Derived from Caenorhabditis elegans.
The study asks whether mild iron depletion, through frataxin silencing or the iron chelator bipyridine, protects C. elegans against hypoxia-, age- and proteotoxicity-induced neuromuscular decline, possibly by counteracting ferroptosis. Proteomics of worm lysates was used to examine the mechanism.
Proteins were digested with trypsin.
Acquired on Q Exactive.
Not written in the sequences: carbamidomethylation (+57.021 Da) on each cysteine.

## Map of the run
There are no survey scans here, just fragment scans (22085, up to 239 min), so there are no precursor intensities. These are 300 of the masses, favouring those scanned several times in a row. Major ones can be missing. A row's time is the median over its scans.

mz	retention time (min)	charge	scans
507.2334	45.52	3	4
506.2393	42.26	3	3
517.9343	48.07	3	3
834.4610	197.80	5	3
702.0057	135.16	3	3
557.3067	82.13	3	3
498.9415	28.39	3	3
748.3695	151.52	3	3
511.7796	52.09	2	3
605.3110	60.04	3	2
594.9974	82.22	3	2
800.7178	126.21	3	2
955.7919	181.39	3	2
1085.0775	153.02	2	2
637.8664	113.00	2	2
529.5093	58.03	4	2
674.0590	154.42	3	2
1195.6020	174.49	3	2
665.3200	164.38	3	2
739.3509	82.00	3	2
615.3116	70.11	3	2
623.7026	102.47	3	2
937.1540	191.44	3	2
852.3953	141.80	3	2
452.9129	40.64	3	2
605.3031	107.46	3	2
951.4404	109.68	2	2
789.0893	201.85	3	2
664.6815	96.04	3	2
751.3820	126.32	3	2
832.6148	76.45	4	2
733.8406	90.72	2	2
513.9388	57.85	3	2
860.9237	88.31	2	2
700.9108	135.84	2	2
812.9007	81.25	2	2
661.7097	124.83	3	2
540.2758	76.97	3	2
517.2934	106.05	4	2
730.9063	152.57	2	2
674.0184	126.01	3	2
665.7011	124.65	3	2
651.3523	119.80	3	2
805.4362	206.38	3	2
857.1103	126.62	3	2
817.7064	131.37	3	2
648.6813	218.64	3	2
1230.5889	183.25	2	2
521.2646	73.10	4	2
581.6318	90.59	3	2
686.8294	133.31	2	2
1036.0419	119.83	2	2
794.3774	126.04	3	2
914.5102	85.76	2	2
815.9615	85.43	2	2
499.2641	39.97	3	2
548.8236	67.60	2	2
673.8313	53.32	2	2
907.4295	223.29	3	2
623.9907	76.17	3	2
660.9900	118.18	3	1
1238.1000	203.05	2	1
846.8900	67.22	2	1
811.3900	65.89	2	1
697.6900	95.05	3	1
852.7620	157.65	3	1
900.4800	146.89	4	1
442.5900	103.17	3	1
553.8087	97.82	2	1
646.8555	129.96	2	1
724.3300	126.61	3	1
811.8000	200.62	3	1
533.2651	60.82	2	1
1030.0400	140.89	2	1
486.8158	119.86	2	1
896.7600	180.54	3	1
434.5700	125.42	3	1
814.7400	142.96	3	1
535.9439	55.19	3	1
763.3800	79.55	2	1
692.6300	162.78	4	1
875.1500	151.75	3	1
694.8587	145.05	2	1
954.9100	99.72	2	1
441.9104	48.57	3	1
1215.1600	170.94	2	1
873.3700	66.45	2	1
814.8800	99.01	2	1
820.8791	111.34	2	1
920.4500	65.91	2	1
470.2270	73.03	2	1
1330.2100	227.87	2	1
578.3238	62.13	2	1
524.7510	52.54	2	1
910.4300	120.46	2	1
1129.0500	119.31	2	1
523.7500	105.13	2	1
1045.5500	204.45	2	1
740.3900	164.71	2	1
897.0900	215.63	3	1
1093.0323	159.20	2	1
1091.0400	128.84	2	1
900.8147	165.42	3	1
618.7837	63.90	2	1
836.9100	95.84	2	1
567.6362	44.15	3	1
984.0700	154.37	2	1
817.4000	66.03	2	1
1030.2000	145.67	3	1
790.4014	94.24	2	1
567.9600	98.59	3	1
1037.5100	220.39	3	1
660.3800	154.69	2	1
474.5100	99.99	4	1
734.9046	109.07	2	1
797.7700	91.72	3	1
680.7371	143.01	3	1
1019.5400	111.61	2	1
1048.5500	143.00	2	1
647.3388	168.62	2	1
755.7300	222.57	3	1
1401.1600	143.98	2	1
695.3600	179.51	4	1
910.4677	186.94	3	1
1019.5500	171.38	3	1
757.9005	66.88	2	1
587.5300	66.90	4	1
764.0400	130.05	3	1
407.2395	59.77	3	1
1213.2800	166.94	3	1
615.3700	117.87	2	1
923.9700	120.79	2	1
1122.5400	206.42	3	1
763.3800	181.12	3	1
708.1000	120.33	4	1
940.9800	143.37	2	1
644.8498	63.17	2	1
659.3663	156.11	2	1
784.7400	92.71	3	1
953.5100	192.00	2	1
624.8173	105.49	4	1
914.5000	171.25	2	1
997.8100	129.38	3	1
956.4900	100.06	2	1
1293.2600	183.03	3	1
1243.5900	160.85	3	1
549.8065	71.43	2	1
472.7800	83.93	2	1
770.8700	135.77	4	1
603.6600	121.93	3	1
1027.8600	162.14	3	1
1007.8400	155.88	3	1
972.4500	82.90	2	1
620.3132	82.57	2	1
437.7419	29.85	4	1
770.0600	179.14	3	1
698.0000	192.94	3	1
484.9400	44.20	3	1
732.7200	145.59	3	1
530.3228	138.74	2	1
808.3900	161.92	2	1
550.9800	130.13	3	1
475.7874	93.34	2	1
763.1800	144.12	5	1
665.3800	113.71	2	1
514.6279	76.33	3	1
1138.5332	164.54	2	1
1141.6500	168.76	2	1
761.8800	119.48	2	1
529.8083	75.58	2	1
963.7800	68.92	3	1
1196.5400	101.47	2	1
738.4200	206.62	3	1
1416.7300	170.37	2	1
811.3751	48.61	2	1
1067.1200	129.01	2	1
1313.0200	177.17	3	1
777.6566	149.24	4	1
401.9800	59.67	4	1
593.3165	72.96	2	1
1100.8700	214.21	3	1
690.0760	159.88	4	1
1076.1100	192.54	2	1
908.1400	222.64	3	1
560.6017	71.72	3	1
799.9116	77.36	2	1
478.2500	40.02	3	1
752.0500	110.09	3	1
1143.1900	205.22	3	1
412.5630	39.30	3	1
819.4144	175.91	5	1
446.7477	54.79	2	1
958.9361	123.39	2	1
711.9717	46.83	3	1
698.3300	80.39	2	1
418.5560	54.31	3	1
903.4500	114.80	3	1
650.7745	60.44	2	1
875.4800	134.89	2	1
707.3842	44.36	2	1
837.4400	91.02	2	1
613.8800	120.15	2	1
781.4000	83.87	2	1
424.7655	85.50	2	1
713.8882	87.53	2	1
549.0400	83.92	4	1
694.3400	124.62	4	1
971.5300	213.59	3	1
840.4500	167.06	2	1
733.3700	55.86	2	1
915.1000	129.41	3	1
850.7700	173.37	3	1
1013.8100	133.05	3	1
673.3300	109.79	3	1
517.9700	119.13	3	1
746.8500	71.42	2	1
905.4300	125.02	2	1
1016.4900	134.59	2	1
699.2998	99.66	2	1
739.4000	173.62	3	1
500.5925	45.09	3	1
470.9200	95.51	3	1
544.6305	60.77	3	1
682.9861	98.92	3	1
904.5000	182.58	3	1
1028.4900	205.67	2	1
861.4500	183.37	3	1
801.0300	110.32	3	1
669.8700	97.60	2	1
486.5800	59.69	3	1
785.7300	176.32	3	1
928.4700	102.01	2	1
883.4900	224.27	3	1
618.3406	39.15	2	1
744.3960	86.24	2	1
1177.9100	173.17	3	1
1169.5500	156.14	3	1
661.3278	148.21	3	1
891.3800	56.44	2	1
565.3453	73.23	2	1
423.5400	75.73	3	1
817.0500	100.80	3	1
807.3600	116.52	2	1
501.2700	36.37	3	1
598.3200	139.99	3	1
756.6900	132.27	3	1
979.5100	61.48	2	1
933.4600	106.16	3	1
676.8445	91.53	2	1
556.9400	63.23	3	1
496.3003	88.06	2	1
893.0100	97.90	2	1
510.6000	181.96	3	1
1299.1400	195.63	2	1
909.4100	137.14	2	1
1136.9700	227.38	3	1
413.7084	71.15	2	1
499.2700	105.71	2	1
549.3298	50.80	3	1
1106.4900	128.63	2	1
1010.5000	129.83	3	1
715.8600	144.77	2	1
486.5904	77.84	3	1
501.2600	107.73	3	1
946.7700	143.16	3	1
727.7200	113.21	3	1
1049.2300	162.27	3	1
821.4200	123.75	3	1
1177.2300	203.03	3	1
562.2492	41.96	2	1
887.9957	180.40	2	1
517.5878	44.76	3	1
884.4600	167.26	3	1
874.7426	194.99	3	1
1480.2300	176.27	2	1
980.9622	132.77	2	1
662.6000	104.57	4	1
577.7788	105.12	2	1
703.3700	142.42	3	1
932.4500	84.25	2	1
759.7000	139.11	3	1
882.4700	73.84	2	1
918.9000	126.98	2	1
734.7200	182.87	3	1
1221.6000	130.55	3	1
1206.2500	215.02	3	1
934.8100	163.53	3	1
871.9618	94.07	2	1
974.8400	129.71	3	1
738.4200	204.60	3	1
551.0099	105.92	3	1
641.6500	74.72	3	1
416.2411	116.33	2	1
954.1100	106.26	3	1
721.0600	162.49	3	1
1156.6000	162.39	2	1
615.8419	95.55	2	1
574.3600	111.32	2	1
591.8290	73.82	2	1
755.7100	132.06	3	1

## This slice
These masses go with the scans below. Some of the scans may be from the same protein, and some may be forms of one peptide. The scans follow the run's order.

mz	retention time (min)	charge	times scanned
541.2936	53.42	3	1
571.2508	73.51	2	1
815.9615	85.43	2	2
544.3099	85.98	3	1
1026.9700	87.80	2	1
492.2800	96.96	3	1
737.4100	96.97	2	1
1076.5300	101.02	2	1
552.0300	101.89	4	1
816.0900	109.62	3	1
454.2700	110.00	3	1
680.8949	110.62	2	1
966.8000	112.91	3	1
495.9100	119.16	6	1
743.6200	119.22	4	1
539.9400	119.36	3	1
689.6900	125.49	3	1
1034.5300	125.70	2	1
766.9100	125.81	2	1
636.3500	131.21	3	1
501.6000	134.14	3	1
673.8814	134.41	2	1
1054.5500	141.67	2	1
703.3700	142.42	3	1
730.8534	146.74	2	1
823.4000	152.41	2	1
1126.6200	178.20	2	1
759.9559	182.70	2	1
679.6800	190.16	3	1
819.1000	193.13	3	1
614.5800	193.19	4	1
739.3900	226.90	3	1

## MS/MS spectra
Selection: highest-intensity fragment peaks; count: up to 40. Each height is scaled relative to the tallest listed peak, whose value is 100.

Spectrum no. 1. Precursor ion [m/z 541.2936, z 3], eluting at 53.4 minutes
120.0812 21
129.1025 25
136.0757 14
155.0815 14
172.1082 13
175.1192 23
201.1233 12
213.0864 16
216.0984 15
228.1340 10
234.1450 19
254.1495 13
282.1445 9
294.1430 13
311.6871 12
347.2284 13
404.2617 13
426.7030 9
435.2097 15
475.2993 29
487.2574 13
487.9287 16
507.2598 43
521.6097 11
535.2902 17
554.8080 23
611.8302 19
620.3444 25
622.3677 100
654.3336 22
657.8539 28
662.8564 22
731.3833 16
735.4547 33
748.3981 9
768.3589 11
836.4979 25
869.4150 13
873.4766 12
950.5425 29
First choice: QAVTNSANTLFATKR (0.98)
Fragment assignments: y1 175.1192; y3 404.2617; y4 475.2993; y5 622.3677; y5++ 311.6871; y6 735.4547; y7 836.4979; y8 950.5425; y10++ 554.8080; y11++ 611.8302; b3-NH3 282.1445; b8-H2O 768.3589; b9-H2O 869.4150; a2 172.1082; p-H2O+++ 535.2902; internal VT 201.1233; internal TN 216.0984; imm. F 120.0812

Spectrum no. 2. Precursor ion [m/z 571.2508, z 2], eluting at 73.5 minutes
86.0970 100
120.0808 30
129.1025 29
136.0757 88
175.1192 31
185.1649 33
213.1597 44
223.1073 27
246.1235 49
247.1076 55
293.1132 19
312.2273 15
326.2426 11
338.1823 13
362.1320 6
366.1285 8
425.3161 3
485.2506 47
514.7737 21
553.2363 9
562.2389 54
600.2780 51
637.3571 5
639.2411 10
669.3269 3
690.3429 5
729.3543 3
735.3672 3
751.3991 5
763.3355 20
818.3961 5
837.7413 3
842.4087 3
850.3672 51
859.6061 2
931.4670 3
First choice: QYSYDFYR (0.99)
Fragment assignments: y1 175.1192; y2 338.1823; y3 485.2506; y4 600.2780; y5 763.3355; y6 850.3672; b3-NH3 362.1320; b5-H2O 639.2411; internal SYD 366.1285; imm. F 120.0808; imm. Y 136.0757

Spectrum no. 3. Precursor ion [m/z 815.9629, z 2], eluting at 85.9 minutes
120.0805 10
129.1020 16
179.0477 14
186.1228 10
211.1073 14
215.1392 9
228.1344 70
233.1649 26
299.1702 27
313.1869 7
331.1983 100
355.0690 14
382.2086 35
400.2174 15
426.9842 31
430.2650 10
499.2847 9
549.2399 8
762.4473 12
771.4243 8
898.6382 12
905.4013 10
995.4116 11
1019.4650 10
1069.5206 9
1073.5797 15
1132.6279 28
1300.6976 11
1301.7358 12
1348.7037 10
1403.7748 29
First choice: VQATVQEIFGKVPSK (0.99)
Fragment assignments: y3 331.1983; y4 430.2650; y7 762.4473; y10 1132.6279; y13 1403.7748; b2 228.1344; b3 299.1702; b4 400.2174; b5 499.2847; y1-H2O 129.1020; y3-H2O 313.1869; b2-NH3 211.1073; b4-H2O 382.2086; internal GK 186.1228; imm. F 120.0805

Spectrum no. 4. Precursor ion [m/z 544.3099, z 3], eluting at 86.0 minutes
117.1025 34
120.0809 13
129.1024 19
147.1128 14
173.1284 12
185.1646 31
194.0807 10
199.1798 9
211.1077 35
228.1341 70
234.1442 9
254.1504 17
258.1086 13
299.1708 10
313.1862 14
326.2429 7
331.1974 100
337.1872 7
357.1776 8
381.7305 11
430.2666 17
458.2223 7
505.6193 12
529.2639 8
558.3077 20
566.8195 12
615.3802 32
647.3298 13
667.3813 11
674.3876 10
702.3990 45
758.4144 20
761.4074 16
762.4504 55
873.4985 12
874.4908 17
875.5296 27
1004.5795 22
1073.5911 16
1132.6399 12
Same neutral mass as scan 3, in a different charge state and at about the same time. Recurring here: scan 3's b2, b3, y3, y4, y7 and y10.
First choice: VQATVQEIFGKVPSK (0.99)
Fragment assignments: y1 147.1128; y2 234.1442; y3 331.1974; y4 430.2666; y6 615.3802; y7 762.4504; y7++ 381.7305; y8 875.5296; y9 1004.5795; y10 1132.6399; y10++ 566.8195; y13++ 702.3990; b2 228.1341; b3 299.1708; y1-H2O 129.1024; y3-H2O 313.1862; y10-NH3++ 558.3077; b2-NH3 211.1077; internal QE 258.1086; internal VQE 357.1776; internal TVQE 458.2223; imm. F 120.0809

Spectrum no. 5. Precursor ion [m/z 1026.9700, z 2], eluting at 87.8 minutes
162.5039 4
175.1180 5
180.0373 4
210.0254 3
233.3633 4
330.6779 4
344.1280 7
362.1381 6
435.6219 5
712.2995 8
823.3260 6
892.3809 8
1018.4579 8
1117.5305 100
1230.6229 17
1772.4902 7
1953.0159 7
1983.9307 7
First choice: MTEFADQLPKDECEALR (0.90)
Fragment assignments: y1 175.1180; y7 892.3809; y9 1117.5305; y10 1230.6229; b3 362.1381; b7 823.3260; b3-H2O 344.1280; p-NH3++ 1018.4579

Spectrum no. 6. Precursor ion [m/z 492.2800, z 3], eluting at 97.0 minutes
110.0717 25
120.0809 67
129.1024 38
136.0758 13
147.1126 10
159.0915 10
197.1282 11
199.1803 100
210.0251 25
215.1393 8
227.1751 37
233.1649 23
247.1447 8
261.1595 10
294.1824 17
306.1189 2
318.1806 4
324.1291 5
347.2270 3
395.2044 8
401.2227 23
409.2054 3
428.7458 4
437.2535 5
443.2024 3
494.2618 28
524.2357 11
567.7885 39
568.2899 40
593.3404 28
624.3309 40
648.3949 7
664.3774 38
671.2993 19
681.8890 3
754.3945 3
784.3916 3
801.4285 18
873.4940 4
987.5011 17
First choice: IILFGEHAVVYGR with an M+1 precursor (0.99)
Fragment assignments: y3 395.2044; y5 593.3404; y6 664.3774; y7++ 401.2227; y9 987.5011; y10++ 567.7885; y11++ 624.3309; b2 227.1751; a2 199.1803; internal LF-CO 233.1649; internal LF 261.1595; internal GEH-H2O 306.1189; internal LFG 318.1806; internal GEH 324.1291; imm. H 110.0717; imm. F 120.0809; imm. Y 136.0758; y10++ isotope 568.2899

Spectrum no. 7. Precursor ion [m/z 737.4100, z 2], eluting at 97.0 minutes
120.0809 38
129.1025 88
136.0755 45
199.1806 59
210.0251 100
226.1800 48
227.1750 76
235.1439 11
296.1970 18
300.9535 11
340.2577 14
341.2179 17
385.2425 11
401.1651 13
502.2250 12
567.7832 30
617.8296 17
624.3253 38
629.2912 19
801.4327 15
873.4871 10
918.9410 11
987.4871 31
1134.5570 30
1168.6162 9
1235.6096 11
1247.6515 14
First choice: IILFGEHAVVYGR (0.90)
Fragment assignments: y7 801.4327; y9 987.4871; y10 1134.5570; y10++ 567.7832; y11 1247.6515; y11++ 624.3253; b2 227.1750; b3 340.2577; a2 199.1806; imm. F 120.0809; imm. Y 136.0755

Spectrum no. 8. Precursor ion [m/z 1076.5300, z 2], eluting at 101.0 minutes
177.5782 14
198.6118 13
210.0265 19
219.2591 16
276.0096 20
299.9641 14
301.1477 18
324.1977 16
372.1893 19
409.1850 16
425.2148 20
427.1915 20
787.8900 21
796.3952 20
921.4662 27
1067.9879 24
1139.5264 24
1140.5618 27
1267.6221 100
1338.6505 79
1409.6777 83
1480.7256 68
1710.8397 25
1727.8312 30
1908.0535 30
First choice: ATQAATQAAAGAAFNQATQGRF (0.90)
Fragment assignments: y8 921.4662; y12 1267.6221; y13 1338.6505; y14 1409.6777; y15 1480.7256; b3 301.1477; b4 372.1893; b5-H2O 425.2148; b9-H2O 796.3952

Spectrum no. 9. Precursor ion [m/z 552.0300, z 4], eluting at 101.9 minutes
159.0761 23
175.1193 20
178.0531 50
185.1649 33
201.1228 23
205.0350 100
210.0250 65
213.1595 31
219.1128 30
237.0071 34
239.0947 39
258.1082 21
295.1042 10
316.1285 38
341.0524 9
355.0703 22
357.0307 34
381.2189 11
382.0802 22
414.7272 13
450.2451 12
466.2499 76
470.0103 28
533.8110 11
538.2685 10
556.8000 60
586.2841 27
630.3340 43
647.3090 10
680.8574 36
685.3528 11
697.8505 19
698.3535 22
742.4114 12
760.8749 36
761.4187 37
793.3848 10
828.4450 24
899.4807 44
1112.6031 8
First choice: ASGLDAAVCTFGGVASFKPGHR (0.90)
Fragment assignments: y1 175.1193; y4 466.2499; y7 828.4450; y7++ 414.7272; y8 899.4807; y8++ 450.2451; y11 1112.6031; y11++ 556.8000; y12++ 630.3340; y13++ 680.8574; y14++ 760.8749; b2 159.0761; b7 586.2841; b8 685.3528; internal DAA 258.1082

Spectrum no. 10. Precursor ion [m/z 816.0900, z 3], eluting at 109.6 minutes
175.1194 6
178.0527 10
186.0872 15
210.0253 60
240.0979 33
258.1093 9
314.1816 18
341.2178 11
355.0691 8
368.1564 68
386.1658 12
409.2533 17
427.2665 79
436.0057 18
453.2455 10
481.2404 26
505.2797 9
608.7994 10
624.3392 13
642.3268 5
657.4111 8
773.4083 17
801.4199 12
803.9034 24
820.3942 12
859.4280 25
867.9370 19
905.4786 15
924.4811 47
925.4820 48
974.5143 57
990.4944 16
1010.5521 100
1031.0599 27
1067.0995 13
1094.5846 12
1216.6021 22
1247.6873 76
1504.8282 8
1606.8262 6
First choice: EQQIVIQSSGGLSKDQIENMIK with an M+1 precursor (0.90)
Fragment assignments: y4 505.2797; y8 990.4944; y15 1606.8262; y15++ 803.9034; y16++ 867.9370; y17++ 924.4811; y20++ 1094.5846; b2 258.1093; b3 386.1658; y16-NH3++ 859.4280; b2-H2O 240.0979; b3-H2O 368.1564; b4-H2O 481.2404; internal QIV 341.2178

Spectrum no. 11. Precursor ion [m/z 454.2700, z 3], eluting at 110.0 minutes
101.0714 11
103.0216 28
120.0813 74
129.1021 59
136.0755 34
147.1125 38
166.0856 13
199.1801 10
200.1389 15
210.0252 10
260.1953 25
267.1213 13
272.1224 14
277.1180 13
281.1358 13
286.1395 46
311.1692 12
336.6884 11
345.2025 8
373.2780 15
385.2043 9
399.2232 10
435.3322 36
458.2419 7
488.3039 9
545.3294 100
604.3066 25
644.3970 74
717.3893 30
First choice: AKFEQIVGDLIK (0.90)
Fragment assignments: y1 147.1125; y2 260.1953; y3 373.2780; y4 488.3039; y5 545.3294; y6 644.3970; b2 200.1389; b5 604.3066; b6 717.3893; y1-H2O 129.1021; b4-H2O 458.2419; internal VGD 272.1224; internal FE 277.1180; internal GDL 286.1395; internal IVGD 385.2043; internal GDLI 399.2232; imm. Q 101.0714; imm. F 120.0813

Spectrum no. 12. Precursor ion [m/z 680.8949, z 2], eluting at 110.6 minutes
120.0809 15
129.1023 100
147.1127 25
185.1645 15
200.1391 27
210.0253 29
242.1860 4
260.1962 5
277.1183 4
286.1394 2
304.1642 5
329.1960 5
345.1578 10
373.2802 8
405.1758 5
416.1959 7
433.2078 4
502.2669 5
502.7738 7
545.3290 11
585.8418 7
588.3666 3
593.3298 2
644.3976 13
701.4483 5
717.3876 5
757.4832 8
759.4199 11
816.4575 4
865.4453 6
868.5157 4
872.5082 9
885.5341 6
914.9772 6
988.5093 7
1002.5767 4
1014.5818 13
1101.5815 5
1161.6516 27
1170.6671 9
Same neutral mass as scan 11, at another charge. Shared peaks include that scan's b2, b6, y1, y2, y3, y5 and y6.
First choice: AKFEQIVGDLIK (0.99)
Fragment assignments: y1 147.1127; y2 260.1962; y3 373.2802; y5 545.3290; y6 644.3976; y7 757.4832; y8 885.5341; y9 1014.5818; y10 1161.6516; b2 200.1391; b6 717.3876; b7 816.4575; b9 988.5093; y1-H2O 129.1023; y2-H2O 242.1860; y8-NH3 868.5157; b3-H2O 329.1960; internal FE 277.1183; internal GDL 286.1394; internal FEQ 405.1758; imm. F 120.0809

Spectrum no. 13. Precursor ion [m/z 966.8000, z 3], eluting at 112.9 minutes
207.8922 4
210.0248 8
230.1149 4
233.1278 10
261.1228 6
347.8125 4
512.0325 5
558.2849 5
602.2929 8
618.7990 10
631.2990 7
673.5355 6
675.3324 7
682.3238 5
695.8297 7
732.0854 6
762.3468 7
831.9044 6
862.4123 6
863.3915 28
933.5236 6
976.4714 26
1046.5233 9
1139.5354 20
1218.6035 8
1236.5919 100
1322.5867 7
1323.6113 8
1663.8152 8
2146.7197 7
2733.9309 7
First choice: AKCELSSTTQTDINLPYITMDQSGPK (0.90)
Fragment assignments: y6 631.2990; y7 762.3468; y8 863.3915; y9 976.4714; y10 1139.5354; y11 1236.5919; y11++ 618.7990; y12++ 675.3324; b5 602.2929; b12 1322.5867; b15++ 831.9044; internal TQ 230.1149; internal PY-CO 233.1278; internal PY 261.1228

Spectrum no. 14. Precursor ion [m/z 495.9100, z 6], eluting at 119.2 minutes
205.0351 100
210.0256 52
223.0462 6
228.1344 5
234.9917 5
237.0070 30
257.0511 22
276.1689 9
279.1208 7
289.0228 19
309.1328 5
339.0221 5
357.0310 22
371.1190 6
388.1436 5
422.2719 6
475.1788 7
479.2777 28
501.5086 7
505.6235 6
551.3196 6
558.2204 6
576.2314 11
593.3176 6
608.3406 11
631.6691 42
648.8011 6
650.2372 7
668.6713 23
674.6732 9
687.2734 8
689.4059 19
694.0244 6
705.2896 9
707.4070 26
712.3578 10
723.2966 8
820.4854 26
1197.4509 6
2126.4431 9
First choice: STNGDTFLGGEDFDHALVHHLVGEFKK (0.90)
Fragment assignments: y3 422.2719; y4 551.3196; y5 608.3406; y6 707.4070; y7 820.4854; y8++ 479.2777; y12++ 689.4059; y13+++ 505.6235; y19+++ 712.3578; b5 475.1788; b6 576.2314; b7 723.2966; b6-H2O 558.2204; b7-H2O 705.2896; internal LGG 228.1344; internal TNGD 388.1436

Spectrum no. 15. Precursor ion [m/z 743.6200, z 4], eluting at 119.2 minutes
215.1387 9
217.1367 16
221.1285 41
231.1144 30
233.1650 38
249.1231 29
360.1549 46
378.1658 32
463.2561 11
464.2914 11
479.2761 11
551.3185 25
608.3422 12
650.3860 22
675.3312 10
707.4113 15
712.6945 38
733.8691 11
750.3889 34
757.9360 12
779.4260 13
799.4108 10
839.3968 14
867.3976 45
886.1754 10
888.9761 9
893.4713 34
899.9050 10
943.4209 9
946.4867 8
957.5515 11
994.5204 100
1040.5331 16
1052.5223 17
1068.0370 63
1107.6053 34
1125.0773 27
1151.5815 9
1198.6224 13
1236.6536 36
First choice: STNGDTFLGGEDFDHALVHHLVGEFKK with an M+1 precursor (0.70); else STN[Deamidated]GDTFLGGEDFDHALVHHLVGEFKK (0.20)
The 1 Da shift has two readings: isotope or deamidation.
Fragment assignments under the best match: y4 551.3185; y5 608.3422; y6 707.4113; y8 957.5515; y8++ 479.2761; y13++ 757.9360; y15++ 888.9761; y16++ 946.4867; y19++ 1068.0370; b4 360.1549

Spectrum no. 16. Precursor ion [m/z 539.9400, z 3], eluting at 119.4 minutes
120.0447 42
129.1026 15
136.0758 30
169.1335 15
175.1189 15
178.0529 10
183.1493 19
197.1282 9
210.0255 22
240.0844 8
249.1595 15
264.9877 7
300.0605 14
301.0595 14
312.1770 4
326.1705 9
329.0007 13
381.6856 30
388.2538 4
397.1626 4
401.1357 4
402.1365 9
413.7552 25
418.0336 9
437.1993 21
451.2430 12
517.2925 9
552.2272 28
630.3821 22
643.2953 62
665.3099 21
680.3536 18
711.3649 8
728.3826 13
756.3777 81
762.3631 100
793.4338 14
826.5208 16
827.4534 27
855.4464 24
First choice: RNWGELVPIDMMR with an M+1 precursor (0.99)
Fragment assignments: y1 175.1189; y3 437.1993; y4 552.2272; y5 665.3099; y6 762.3631; y6++ 381.6856; b5 643.2953; b6 756.3777; b7 855.4464; a6 728.3826; a7 827.4534; internal VP-CO 169.1335; internal VP 197.1282; internal PID 326.1705

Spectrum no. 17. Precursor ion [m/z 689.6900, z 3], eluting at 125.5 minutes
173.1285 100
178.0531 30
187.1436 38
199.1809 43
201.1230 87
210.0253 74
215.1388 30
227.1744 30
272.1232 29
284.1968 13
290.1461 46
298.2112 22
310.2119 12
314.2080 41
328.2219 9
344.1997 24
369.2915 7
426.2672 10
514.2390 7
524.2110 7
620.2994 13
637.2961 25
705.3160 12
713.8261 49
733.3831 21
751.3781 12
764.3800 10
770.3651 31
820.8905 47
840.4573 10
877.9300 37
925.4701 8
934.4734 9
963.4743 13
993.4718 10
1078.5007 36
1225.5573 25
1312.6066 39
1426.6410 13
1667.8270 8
First choice: SIIITINSFDTELSKDDR (0.99)
Fragment assignments: y2 290.1461; y5 620.2994; y6 733.3831; y8 963.4743; y9 1078.5007; y11 1312.6066; y12 1426.6410; y12++ 713.8261; y13++ 770.3651; y14++ 820.8905; b2 201.1230; b3 314.2080; y12-NH3++ 705.3160; y16-NH3++ 925.4701; a2 173.1285; internal IT-CO 187.1436; internal II-CO 199.1809; internal IT 215.1388; internal II 227.1744; internal IIT-H2O 310.2119; internal IIT 328.2219

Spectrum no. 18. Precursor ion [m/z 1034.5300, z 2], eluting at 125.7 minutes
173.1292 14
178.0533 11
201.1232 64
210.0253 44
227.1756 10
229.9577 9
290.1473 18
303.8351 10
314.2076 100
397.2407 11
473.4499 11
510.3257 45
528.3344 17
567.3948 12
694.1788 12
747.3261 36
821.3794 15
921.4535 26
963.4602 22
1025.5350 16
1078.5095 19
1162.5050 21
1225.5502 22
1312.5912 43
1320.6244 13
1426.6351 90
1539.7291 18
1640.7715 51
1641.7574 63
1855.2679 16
First choice: SIIITINSFDTELSKDDR with an M+1 precursor (0.98)
Fragment assignments: y2 290.1473; y8 963.4602; y9 1078.5095; y10 1225.5502; y11 1312.5912; y12 1426.6351; y13 1539.7291; y14 1640.7715; b2 201.1232; b3 314.2076; b5 528.3344; b5-H2O 510.3257; a2 173.1292; p-NH3++ 1025.5350; internal II 227.1756

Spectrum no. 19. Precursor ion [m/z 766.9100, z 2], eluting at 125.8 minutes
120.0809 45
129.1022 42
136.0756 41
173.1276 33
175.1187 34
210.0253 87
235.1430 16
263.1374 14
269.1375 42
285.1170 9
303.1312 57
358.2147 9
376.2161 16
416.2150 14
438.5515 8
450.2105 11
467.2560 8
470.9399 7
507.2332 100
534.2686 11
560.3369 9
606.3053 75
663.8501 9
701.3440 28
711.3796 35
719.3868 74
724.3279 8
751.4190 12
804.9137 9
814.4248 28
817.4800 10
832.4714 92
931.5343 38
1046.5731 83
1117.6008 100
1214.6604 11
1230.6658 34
First choice: SSQIADVLLVGGMSR (0.99)
Fragment assignments: y1 175.1187; y4 450.2105; y5 507.2332; y6 606.3053; y7 719.3868; y8 832.4714; y9 931.5343; y10 1046.5731; y11 1117.6008; y12 1230.6658; b3 303.1312; b4 416.2150; b7 701.3440; b8 814.4248; b3-H2O 285.1170

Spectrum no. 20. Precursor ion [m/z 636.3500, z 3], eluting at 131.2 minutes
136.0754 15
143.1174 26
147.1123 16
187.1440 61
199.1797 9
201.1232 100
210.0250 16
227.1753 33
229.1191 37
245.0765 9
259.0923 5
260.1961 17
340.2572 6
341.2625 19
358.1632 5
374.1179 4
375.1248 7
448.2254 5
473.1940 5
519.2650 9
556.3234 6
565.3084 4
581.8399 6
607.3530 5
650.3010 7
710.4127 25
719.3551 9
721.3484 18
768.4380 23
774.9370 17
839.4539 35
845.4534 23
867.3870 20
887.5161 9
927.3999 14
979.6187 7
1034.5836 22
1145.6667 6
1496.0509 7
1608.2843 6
First choice: no confident match

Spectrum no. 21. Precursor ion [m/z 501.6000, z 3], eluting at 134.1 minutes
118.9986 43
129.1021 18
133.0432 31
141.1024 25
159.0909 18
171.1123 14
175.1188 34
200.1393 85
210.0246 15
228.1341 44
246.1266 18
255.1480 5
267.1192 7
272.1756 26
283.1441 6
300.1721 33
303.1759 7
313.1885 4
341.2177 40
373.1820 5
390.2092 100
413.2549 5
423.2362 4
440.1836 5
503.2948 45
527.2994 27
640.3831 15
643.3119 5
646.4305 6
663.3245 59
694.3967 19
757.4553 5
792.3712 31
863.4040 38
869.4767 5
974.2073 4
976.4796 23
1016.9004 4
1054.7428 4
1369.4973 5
First choice: NIIWIAECISQR (0.99)
Fragment assignments: y1 175.1188; y2 303.1759; y3 390.2092; y4 503.2948; y5 663.3245; y6 792.3712; y7 863.4040; y8 976.4796; b2 228.1341; b3 341.2177; b4 527.2994; b5 640.3831; y3-NH3 373.1820; b6-NH3 694.3967; a2 200.1393; internal IW-CO 272.1756; internal IW 300.1721; internal IIW 413.2549; imm. C(cam) 133.0432; imm. W 159.0909

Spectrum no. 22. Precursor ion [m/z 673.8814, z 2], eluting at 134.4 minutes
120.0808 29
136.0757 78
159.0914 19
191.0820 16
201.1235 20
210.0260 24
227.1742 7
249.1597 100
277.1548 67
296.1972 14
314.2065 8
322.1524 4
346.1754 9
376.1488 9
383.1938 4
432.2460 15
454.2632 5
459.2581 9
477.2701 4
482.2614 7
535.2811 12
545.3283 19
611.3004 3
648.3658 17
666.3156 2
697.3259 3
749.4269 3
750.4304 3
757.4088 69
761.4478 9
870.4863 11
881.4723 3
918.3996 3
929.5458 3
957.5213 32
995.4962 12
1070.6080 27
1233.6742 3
First choice: IYLSLPDLGVEK (0.99)
Fragment assignments: y4 432.2460; y5 545.3283; y7 757.4088; y8 870.4863; y9 957.5213; y10 1070.6080; y11 1233.6742; b2 277.1548; b4 477.2701; b4-H2O 459.2581; a2 249.1597; internal LS 201.1235; internal LSL-H2O 296.1972; internal LSL 314.2065; internal PDLG 383.1938; internal PDLGV 482.2614; internal PDLGVE 611.3004; imm. Y 136.0757
Probable co-eluting peptide: MANIGGGLPYDPAIISVSSR, 3+, precursor 673.35. Ions: y5 535.2811; y6 648.3658; y7 761.4478; y9 929.5458

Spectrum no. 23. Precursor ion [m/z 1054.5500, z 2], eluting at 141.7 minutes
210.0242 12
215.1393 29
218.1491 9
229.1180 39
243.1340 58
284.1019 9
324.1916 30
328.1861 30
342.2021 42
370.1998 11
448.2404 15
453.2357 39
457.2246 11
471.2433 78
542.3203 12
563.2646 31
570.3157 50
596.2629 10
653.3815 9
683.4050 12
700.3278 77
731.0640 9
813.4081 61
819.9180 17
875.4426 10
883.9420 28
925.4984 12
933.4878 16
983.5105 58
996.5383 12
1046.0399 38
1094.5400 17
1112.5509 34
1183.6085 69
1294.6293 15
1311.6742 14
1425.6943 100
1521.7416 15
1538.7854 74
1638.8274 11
First choice: ELVEVINQAEGIIHDTEAK (0.99)
Fragment assignments: y2 218.1491; y4 448.2404; y5 563.2646; y6 700.3278; y7 813.4081; y9 983.5105; y10 1112.5509; y11 1183.6085; y12 1311.6742; y13 1425.6943; y14 1538.7854; y16++ 883.9420; y17++ 933.4878; b2 243.1340; b3 342.2021; b4 471.2433; b5 570.3157; b6 683.4050; b8 925.4984; b9 996.5383; y10-H2O 1094.5400; y12-NH3 1294.6293; y14-NH3 1521.7416; y16-NH3++ 875.4426; b3-H2O 324.1916; b4-H2O 453.2357; a2 215.1393; a5 542.3203; p-NH3++ 1046.0399; internal VE 229.1180; internal VEV 328.1861

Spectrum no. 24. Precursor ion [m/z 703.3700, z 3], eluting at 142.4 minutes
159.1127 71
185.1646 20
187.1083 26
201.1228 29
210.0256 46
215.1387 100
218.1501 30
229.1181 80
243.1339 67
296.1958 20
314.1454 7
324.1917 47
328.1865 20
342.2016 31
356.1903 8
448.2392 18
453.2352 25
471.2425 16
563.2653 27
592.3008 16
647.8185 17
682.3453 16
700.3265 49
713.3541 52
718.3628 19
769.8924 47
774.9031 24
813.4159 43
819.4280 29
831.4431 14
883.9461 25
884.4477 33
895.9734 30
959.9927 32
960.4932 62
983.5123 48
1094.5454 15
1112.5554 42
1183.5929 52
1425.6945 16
The same neutral mass as scan 23, at another charge. The peaks in common include scan 23's y5, y6, y7, y9, y10, y11, y13 and y16++.
First choice: ELVEVINQAEGIIHDTEAK (0.99)
Fragment assignments: y2 218.1501; y4 448.2392; y5 563.2653; y6 700.3265; y7 813.4159; y9 983.5123; y10 1112.5554; y11 1183.5929; y11++ 592.3008; y13 1425.6945; y13++ 713.3541; y14++ 769.8924; y15++ 819.4280; y16++ 883.9461; b2 243.1339; b3 342.2016; b4 471.2425; y2-NH3 201.1228; y10-H2O 1094.5454; y12-NH3++ 647.8185; b3-H2O 324.1917; b4-H2O 453.2352; a2 215.1387; internal VE 229.1181; internal NQA 314.1454; internal VEV 328.1865; internal INQ 356.1903; y16++ isotope 884.4477

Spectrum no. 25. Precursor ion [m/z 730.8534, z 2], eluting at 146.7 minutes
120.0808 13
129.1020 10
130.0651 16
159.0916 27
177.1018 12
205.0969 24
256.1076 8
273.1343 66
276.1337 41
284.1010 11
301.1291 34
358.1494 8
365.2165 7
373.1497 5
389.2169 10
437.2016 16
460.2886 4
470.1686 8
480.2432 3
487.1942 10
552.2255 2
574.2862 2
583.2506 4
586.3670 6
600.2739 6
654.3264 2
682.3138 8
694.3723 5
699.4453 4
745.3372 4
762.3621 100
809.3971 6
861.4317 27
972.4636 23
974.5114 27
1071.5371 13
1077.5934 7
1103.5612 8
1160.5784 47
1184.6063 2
First choice: NWGELVPIDMMR (0.99)
Fragment assignments: y3 437.2016; y4 552.2255; y6 762.3621; y7 861.4317; y8 974.5114; y9 1103.5612; y10 1160.5784; b2 301.1291; b3 358.1494; b4 487.1942; b5 600.2739; y6-NH3 745.3372; b2-NH3 284.1010; b4-NH3 470.1686; b5-NH3 583.2506; b6-NH3 682.3138; a2 273.1343; internal WGE 373.1497; imm. W 159.0916
Probable co-eluting peptide: GFALVYDTIDFAK, 2+, precursor 730.38. Ions: b2 205.0969; b3 276.1337; y3 365.2165; b4 389.2169; y4 480.2432; y6 694.3723; y7 809.3971; y8 972.4636; y9 1071.5371

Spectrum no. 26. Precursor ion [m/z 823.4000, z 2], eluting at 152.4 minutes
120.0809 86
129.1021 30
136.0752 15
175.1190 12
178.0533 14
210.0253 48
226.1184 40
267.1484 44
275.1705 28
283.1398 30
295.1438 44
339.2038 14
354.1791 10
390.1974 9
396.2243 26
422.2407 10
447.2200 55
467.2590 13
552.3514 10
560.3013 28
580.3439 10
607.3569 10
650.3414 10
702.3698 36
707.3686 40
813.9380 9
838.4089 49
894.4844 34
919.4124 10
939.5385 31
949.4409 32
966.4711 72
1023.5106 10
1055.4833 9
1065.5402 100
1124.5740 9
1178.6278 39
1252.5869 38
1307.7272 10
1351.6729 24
First choice: FFVNDEWTFATLR (0.99)
Fragment assignments: y1 175.1190; y5 607.3569; y7 894.4844; y10 1252.5869; y11 1351.6729; b2 295.1438; a2 267.1484; imm. F 120.0809
Probable co-eluting peptide: LAGPQLVQMFIGDGAK, 2+, precursor 822.95. Ions: y3 275.1705; b4 339.2038; y4 390.1974; y5 447.2200; b5 467.2590; y6 560.3013; b6 580.3439; y7 707.3686; y8 838.4089; y9 966.4711; y10 1065.5402; y11 1178.6278

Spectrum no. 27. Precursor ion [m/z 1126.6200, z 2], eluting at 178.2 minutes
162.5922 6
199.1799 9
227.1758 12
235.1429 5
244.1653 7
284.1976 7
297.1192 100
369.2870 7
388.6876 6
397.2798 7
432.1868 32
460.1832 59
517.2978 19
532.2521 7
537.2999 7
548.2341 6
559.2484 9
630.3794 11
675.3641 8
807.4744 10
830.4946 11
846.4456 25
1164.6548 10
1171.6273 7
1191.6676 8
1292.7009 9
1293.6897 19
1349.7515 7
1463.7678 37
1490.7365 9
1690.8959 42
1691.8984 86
First choice: IIAVYDLGGGTFDVSILEIQK with an M+1 precursor (0.99)
Fragment assignments: y4 517.2978; y5 630.3794; y7 830.4946; y10 1191.6676; y11 1292.7009; y12 1349.7515; y14 1463.7678; y16 1691.8984; y16++ 846.4456; b2 227.1758; b4 397.2798; b6 675.3641; b15-H2O 1490.7365; a2 199.1799; a4 369.2870; internal IAV 284.1976

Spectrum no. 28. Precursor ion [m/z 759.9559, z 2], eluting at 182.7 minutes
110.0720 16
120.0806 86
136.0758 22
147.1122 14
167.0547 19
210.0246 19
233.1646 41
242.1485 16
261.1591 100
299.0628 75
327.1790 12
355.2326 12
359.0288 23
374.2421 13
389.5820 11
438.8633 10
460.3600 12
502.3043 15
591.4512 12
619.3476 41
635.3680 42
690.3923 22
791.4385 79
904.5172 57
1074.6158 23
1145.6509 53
First choice: FLIAGLITAPFLSR (0.99)
Fragment assignments: y5 619.3476; y6 690.3923; y7 791.4385; y8 904.5172; y10 1074.6158; y11 1145.6509; b2 261.1591; b3 374.2421; b5 502.3043; a2 233.1646; internal IAG 242.1485; internal LIAG 355.2326; imm. F 120.0806

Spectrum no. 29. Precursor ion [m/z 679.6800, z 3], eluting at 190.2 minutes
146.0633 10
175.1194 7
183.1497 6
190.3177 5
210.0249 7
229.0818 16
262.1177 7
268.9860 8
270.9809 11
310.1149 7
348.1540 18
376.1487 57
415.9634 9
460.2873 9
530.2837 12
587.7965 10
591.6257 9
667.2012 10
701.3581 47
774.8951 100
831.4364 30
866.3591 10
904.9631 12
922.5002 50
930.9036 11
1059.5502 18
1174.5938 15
First choice: [Acetyl]-GEFLFNIDHGYLEALTR (0.90)
Fragment assignments: y1 175.1194; y4 460.2873; y8 922.5002; y9 1059.5502; y9++ 530.2837; y10 1174.5938; y10++ 587.7965; y12++ 701.3581; y13++ 774.8951; y14++ 831.4364; y15++ 904.9631; b2 229.0818; b3 376.1487; a3 348.1540; internal FN 262.1177; internal DHG 310.1149

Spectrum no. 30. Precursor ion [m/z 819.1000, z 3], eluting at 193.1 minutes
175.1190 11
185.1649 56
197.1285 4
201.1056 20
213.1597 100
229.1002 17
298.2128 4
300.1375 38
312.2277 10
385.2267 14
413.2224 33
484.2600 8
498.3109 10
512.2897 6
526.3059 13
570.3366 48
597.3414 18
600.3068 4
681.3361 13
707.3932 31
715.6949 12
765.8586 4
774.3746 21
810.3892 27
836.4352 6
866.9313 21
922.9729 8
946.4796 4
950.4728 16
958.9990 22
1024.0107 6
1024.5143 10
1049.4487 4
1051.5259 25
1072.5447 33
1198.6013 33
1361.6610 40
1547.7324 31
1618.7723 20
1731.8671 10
First choice: VLVPMALLAWYFTNEHPNALR (0.99)
Fragment assignments: y1 175.1190; y5 570.3366; y6 707.3932; y7 836.4352; y8 950.4728; y9 1051.5259; y10 1198.6013; y11 1361.6610; y11++ 681.3361; y12 1547.7324; y12++ 774.3746; y13 1618.7723; y14 1731.8671; y15++ 922.9729; y17++ 1024.0107; y18++ 1072.5447; b2 213.1597; b3 312.2277; y12-NH3++ 765.8586; a2 185.1649; internal VP 197.1285; internal PM-CO 201.1056; internal PM 229.1002; internal ALL 298.2128; internal PMA 300.1375; internal PMAL 413.2224; internal PMALL 526.3059; internal PMALLA 597.3414; y17++ isotope 1024.5143

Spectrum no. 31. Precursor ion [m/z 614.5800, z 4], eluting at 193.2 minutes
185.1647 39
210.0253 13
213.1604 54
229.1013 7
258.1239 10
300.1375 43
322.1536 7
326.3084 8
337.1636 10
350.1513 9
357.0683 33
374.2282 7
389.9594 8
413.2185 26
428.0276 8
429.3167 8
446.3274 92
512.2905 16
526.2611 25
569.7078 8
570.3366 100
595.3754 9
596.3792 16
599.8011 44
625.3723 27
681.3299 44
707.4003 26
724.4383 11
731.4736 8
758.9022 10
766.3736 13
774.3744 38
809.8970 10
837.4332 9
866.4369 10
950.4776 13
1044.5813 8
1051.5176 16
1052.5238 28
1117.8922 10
The same neutral mass as scan 30, in a different charge state and at about the same time. Recurring here: scan 30's b2, y5, y6, y8, y9, y11++ and y12++.
First choice: VLVPMALLAWYFTNEHPNALR (0.99)
Fragment assignments: y5 570.3366; y6 707.4003; y8 950.4776; y9 1051.5176; y9++ 526.2611; y10++ 599.8011; y11++ 681.3299; y12++ 774.3744; y13++ 809.8970; y14++ 866.4369; b2 213.1604; b7 724.4383; a2 185.1647; internal PM 229.1013; internal AW 258.1239; internal PMA 300.1375; internal WY-CO 322.1536; internal WY 350.1513; internal PMAL 413.2185

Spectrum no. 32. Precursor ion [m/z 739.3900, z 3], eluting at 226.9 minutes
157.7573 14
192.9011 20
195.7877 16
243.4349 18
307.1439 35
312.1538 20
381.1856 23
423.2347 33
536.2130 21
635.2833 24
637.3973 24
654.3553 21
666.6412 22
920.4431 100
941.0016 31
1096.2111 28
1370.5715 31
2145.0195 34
First choice: SPINIESLLDTITALVNDCK (0.90)
Fragment assignments: y2 307.1439; y4 536.2130; y5 635.2833; y8 920.4431; b6 654.3553

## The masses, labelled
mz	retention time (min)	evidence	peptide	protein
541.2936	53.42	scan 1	QAVTNSANTLFATKR	hsp-6
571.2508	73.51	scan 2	QYSYDFYR	ndub-8
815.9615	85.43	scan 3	VQATVQEIFGKVPSK	hsp-6
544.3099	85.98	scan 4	VQATVQEIFGKVPSK	hsp-6
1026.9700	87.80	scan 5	MTEFADQLPKDECEALR	hsp-6
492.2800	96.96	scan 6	IILFGEHAVVYGR with an M+1 precursor	mvk-1
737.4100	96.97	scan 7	IILFGEHAVVYGR	mvk-1
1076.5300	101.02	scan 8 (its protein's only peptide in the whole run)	ATQAATQAAAGAAFNQATQGRF	scm-1 (rests on one peptide)
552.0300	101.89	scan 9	ASGLDAAVCTFGGVASFKPGHR	mvk-1
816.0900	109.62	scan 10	EQQIVIQSSGGLSKDQIENMIK with an M+1 precursor	hsp-6
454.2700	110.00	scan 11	AKFEQIVGDLIK	hsp-6
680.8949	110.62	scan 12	AKFEQIVGDLIK	hsp-6
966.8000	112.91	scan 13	AKCELSSTTQTDINLPYITMDQSGPK	hsp-6
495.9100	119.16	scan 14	STNGDTFLGGEDFDHALVHHLVGEFKK	hsp-6
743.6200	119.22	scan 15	STNGDTFLGGEDFDHALVHHLVGEFKK with an M+1 precursor (uncertain)	hsp-6
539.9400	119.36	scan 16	RNWGELVPIDMMR with an M+1 precursor	ndub-8
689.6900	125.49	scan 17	SIIITINSFDTELSKDDR	vha-16
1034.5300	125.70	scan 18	SIIITINSFDTELSKDDR with an M+1 precursor	vha-16
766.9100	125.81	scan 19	SSQIADVLLVGGMSR	hsp-6
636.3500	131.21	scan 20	unknown	-
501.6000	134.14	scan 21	NIIWIAECISQR	vha-16
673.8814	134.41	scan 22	IYLSLPDLGVEK	mvk-1
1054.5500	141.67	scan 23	ELVEVINQAEGIIHDTEAK	hsp-6
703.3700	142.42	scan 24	ELVEVINQAEGIIHDTEAK	hsp-6
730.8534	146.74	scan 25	NWGELVPIDMMR	ndub-8
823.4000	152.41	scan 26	FFVNDEWTFATLR	let-502
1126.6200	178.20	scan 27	IIAVYDLGGGTFDVSILEIQK with an M+1 precursor	hsp-6
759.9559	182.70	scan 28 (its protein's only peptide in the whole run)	FLIAGLITAPFLSR	txt-6 (rests on one peptide)
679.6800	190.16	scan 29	[Acetyl]-GEFLFNIDHGYLEALTR	vha-16
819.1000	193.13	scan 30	VLVPMALLAWYFTNEHPNALR	ndub-8
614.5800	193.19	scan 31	VLVPMALLAWYFTNEHPNALR	ndub-8
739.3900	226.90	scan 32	SPINIESLLDTITALVNDCK	let-502

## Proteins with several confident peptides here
- Scans 1, 3, 4, 5, 10, 11, 12, 13, 14, 15, 19, 23, 24 and 27: 10 peptides of Heat shock protein hsp-6 (hsp-6, P11141). These scans cover residues 86-100, 218-238, 245-271, 294-319, 328-339, 356-370, 374-388, 521-542 and 556-591 of its 657 residues.
- Scans 2, 16, 25, 30 and 31: 4 peptides of NADH dehydrogenase [ubiquinone] 1 beta subcomplex subunit 8, mitochondrial (ndub-8, Q9XWJ5). These scans cover residues 119-131, 159-179 and 188-195 of its 215 residues.
- Scans 6, 7, 9 and 22: 3 peptides of GHMP kinase C-terminal domain-containing protein (mvk-1, A0A8S4QGK9). These scans cover residues 159-171, 194-205 and 444-465 of its 716 residues.
- Scans 17, 18, 21 and 29: 3 peptides of V-type proton ATPase subunit (vha-16, Q95YD5). These scans cover residues 2-18, 217-234 and 325-336 of its 348 residues.
- Scans 26 and 32: 2 peptides of Rho-associated protein kinase let-502 (let-502, P92199). These scans cover residues 15-34 and 329-341 of its 1173 residues.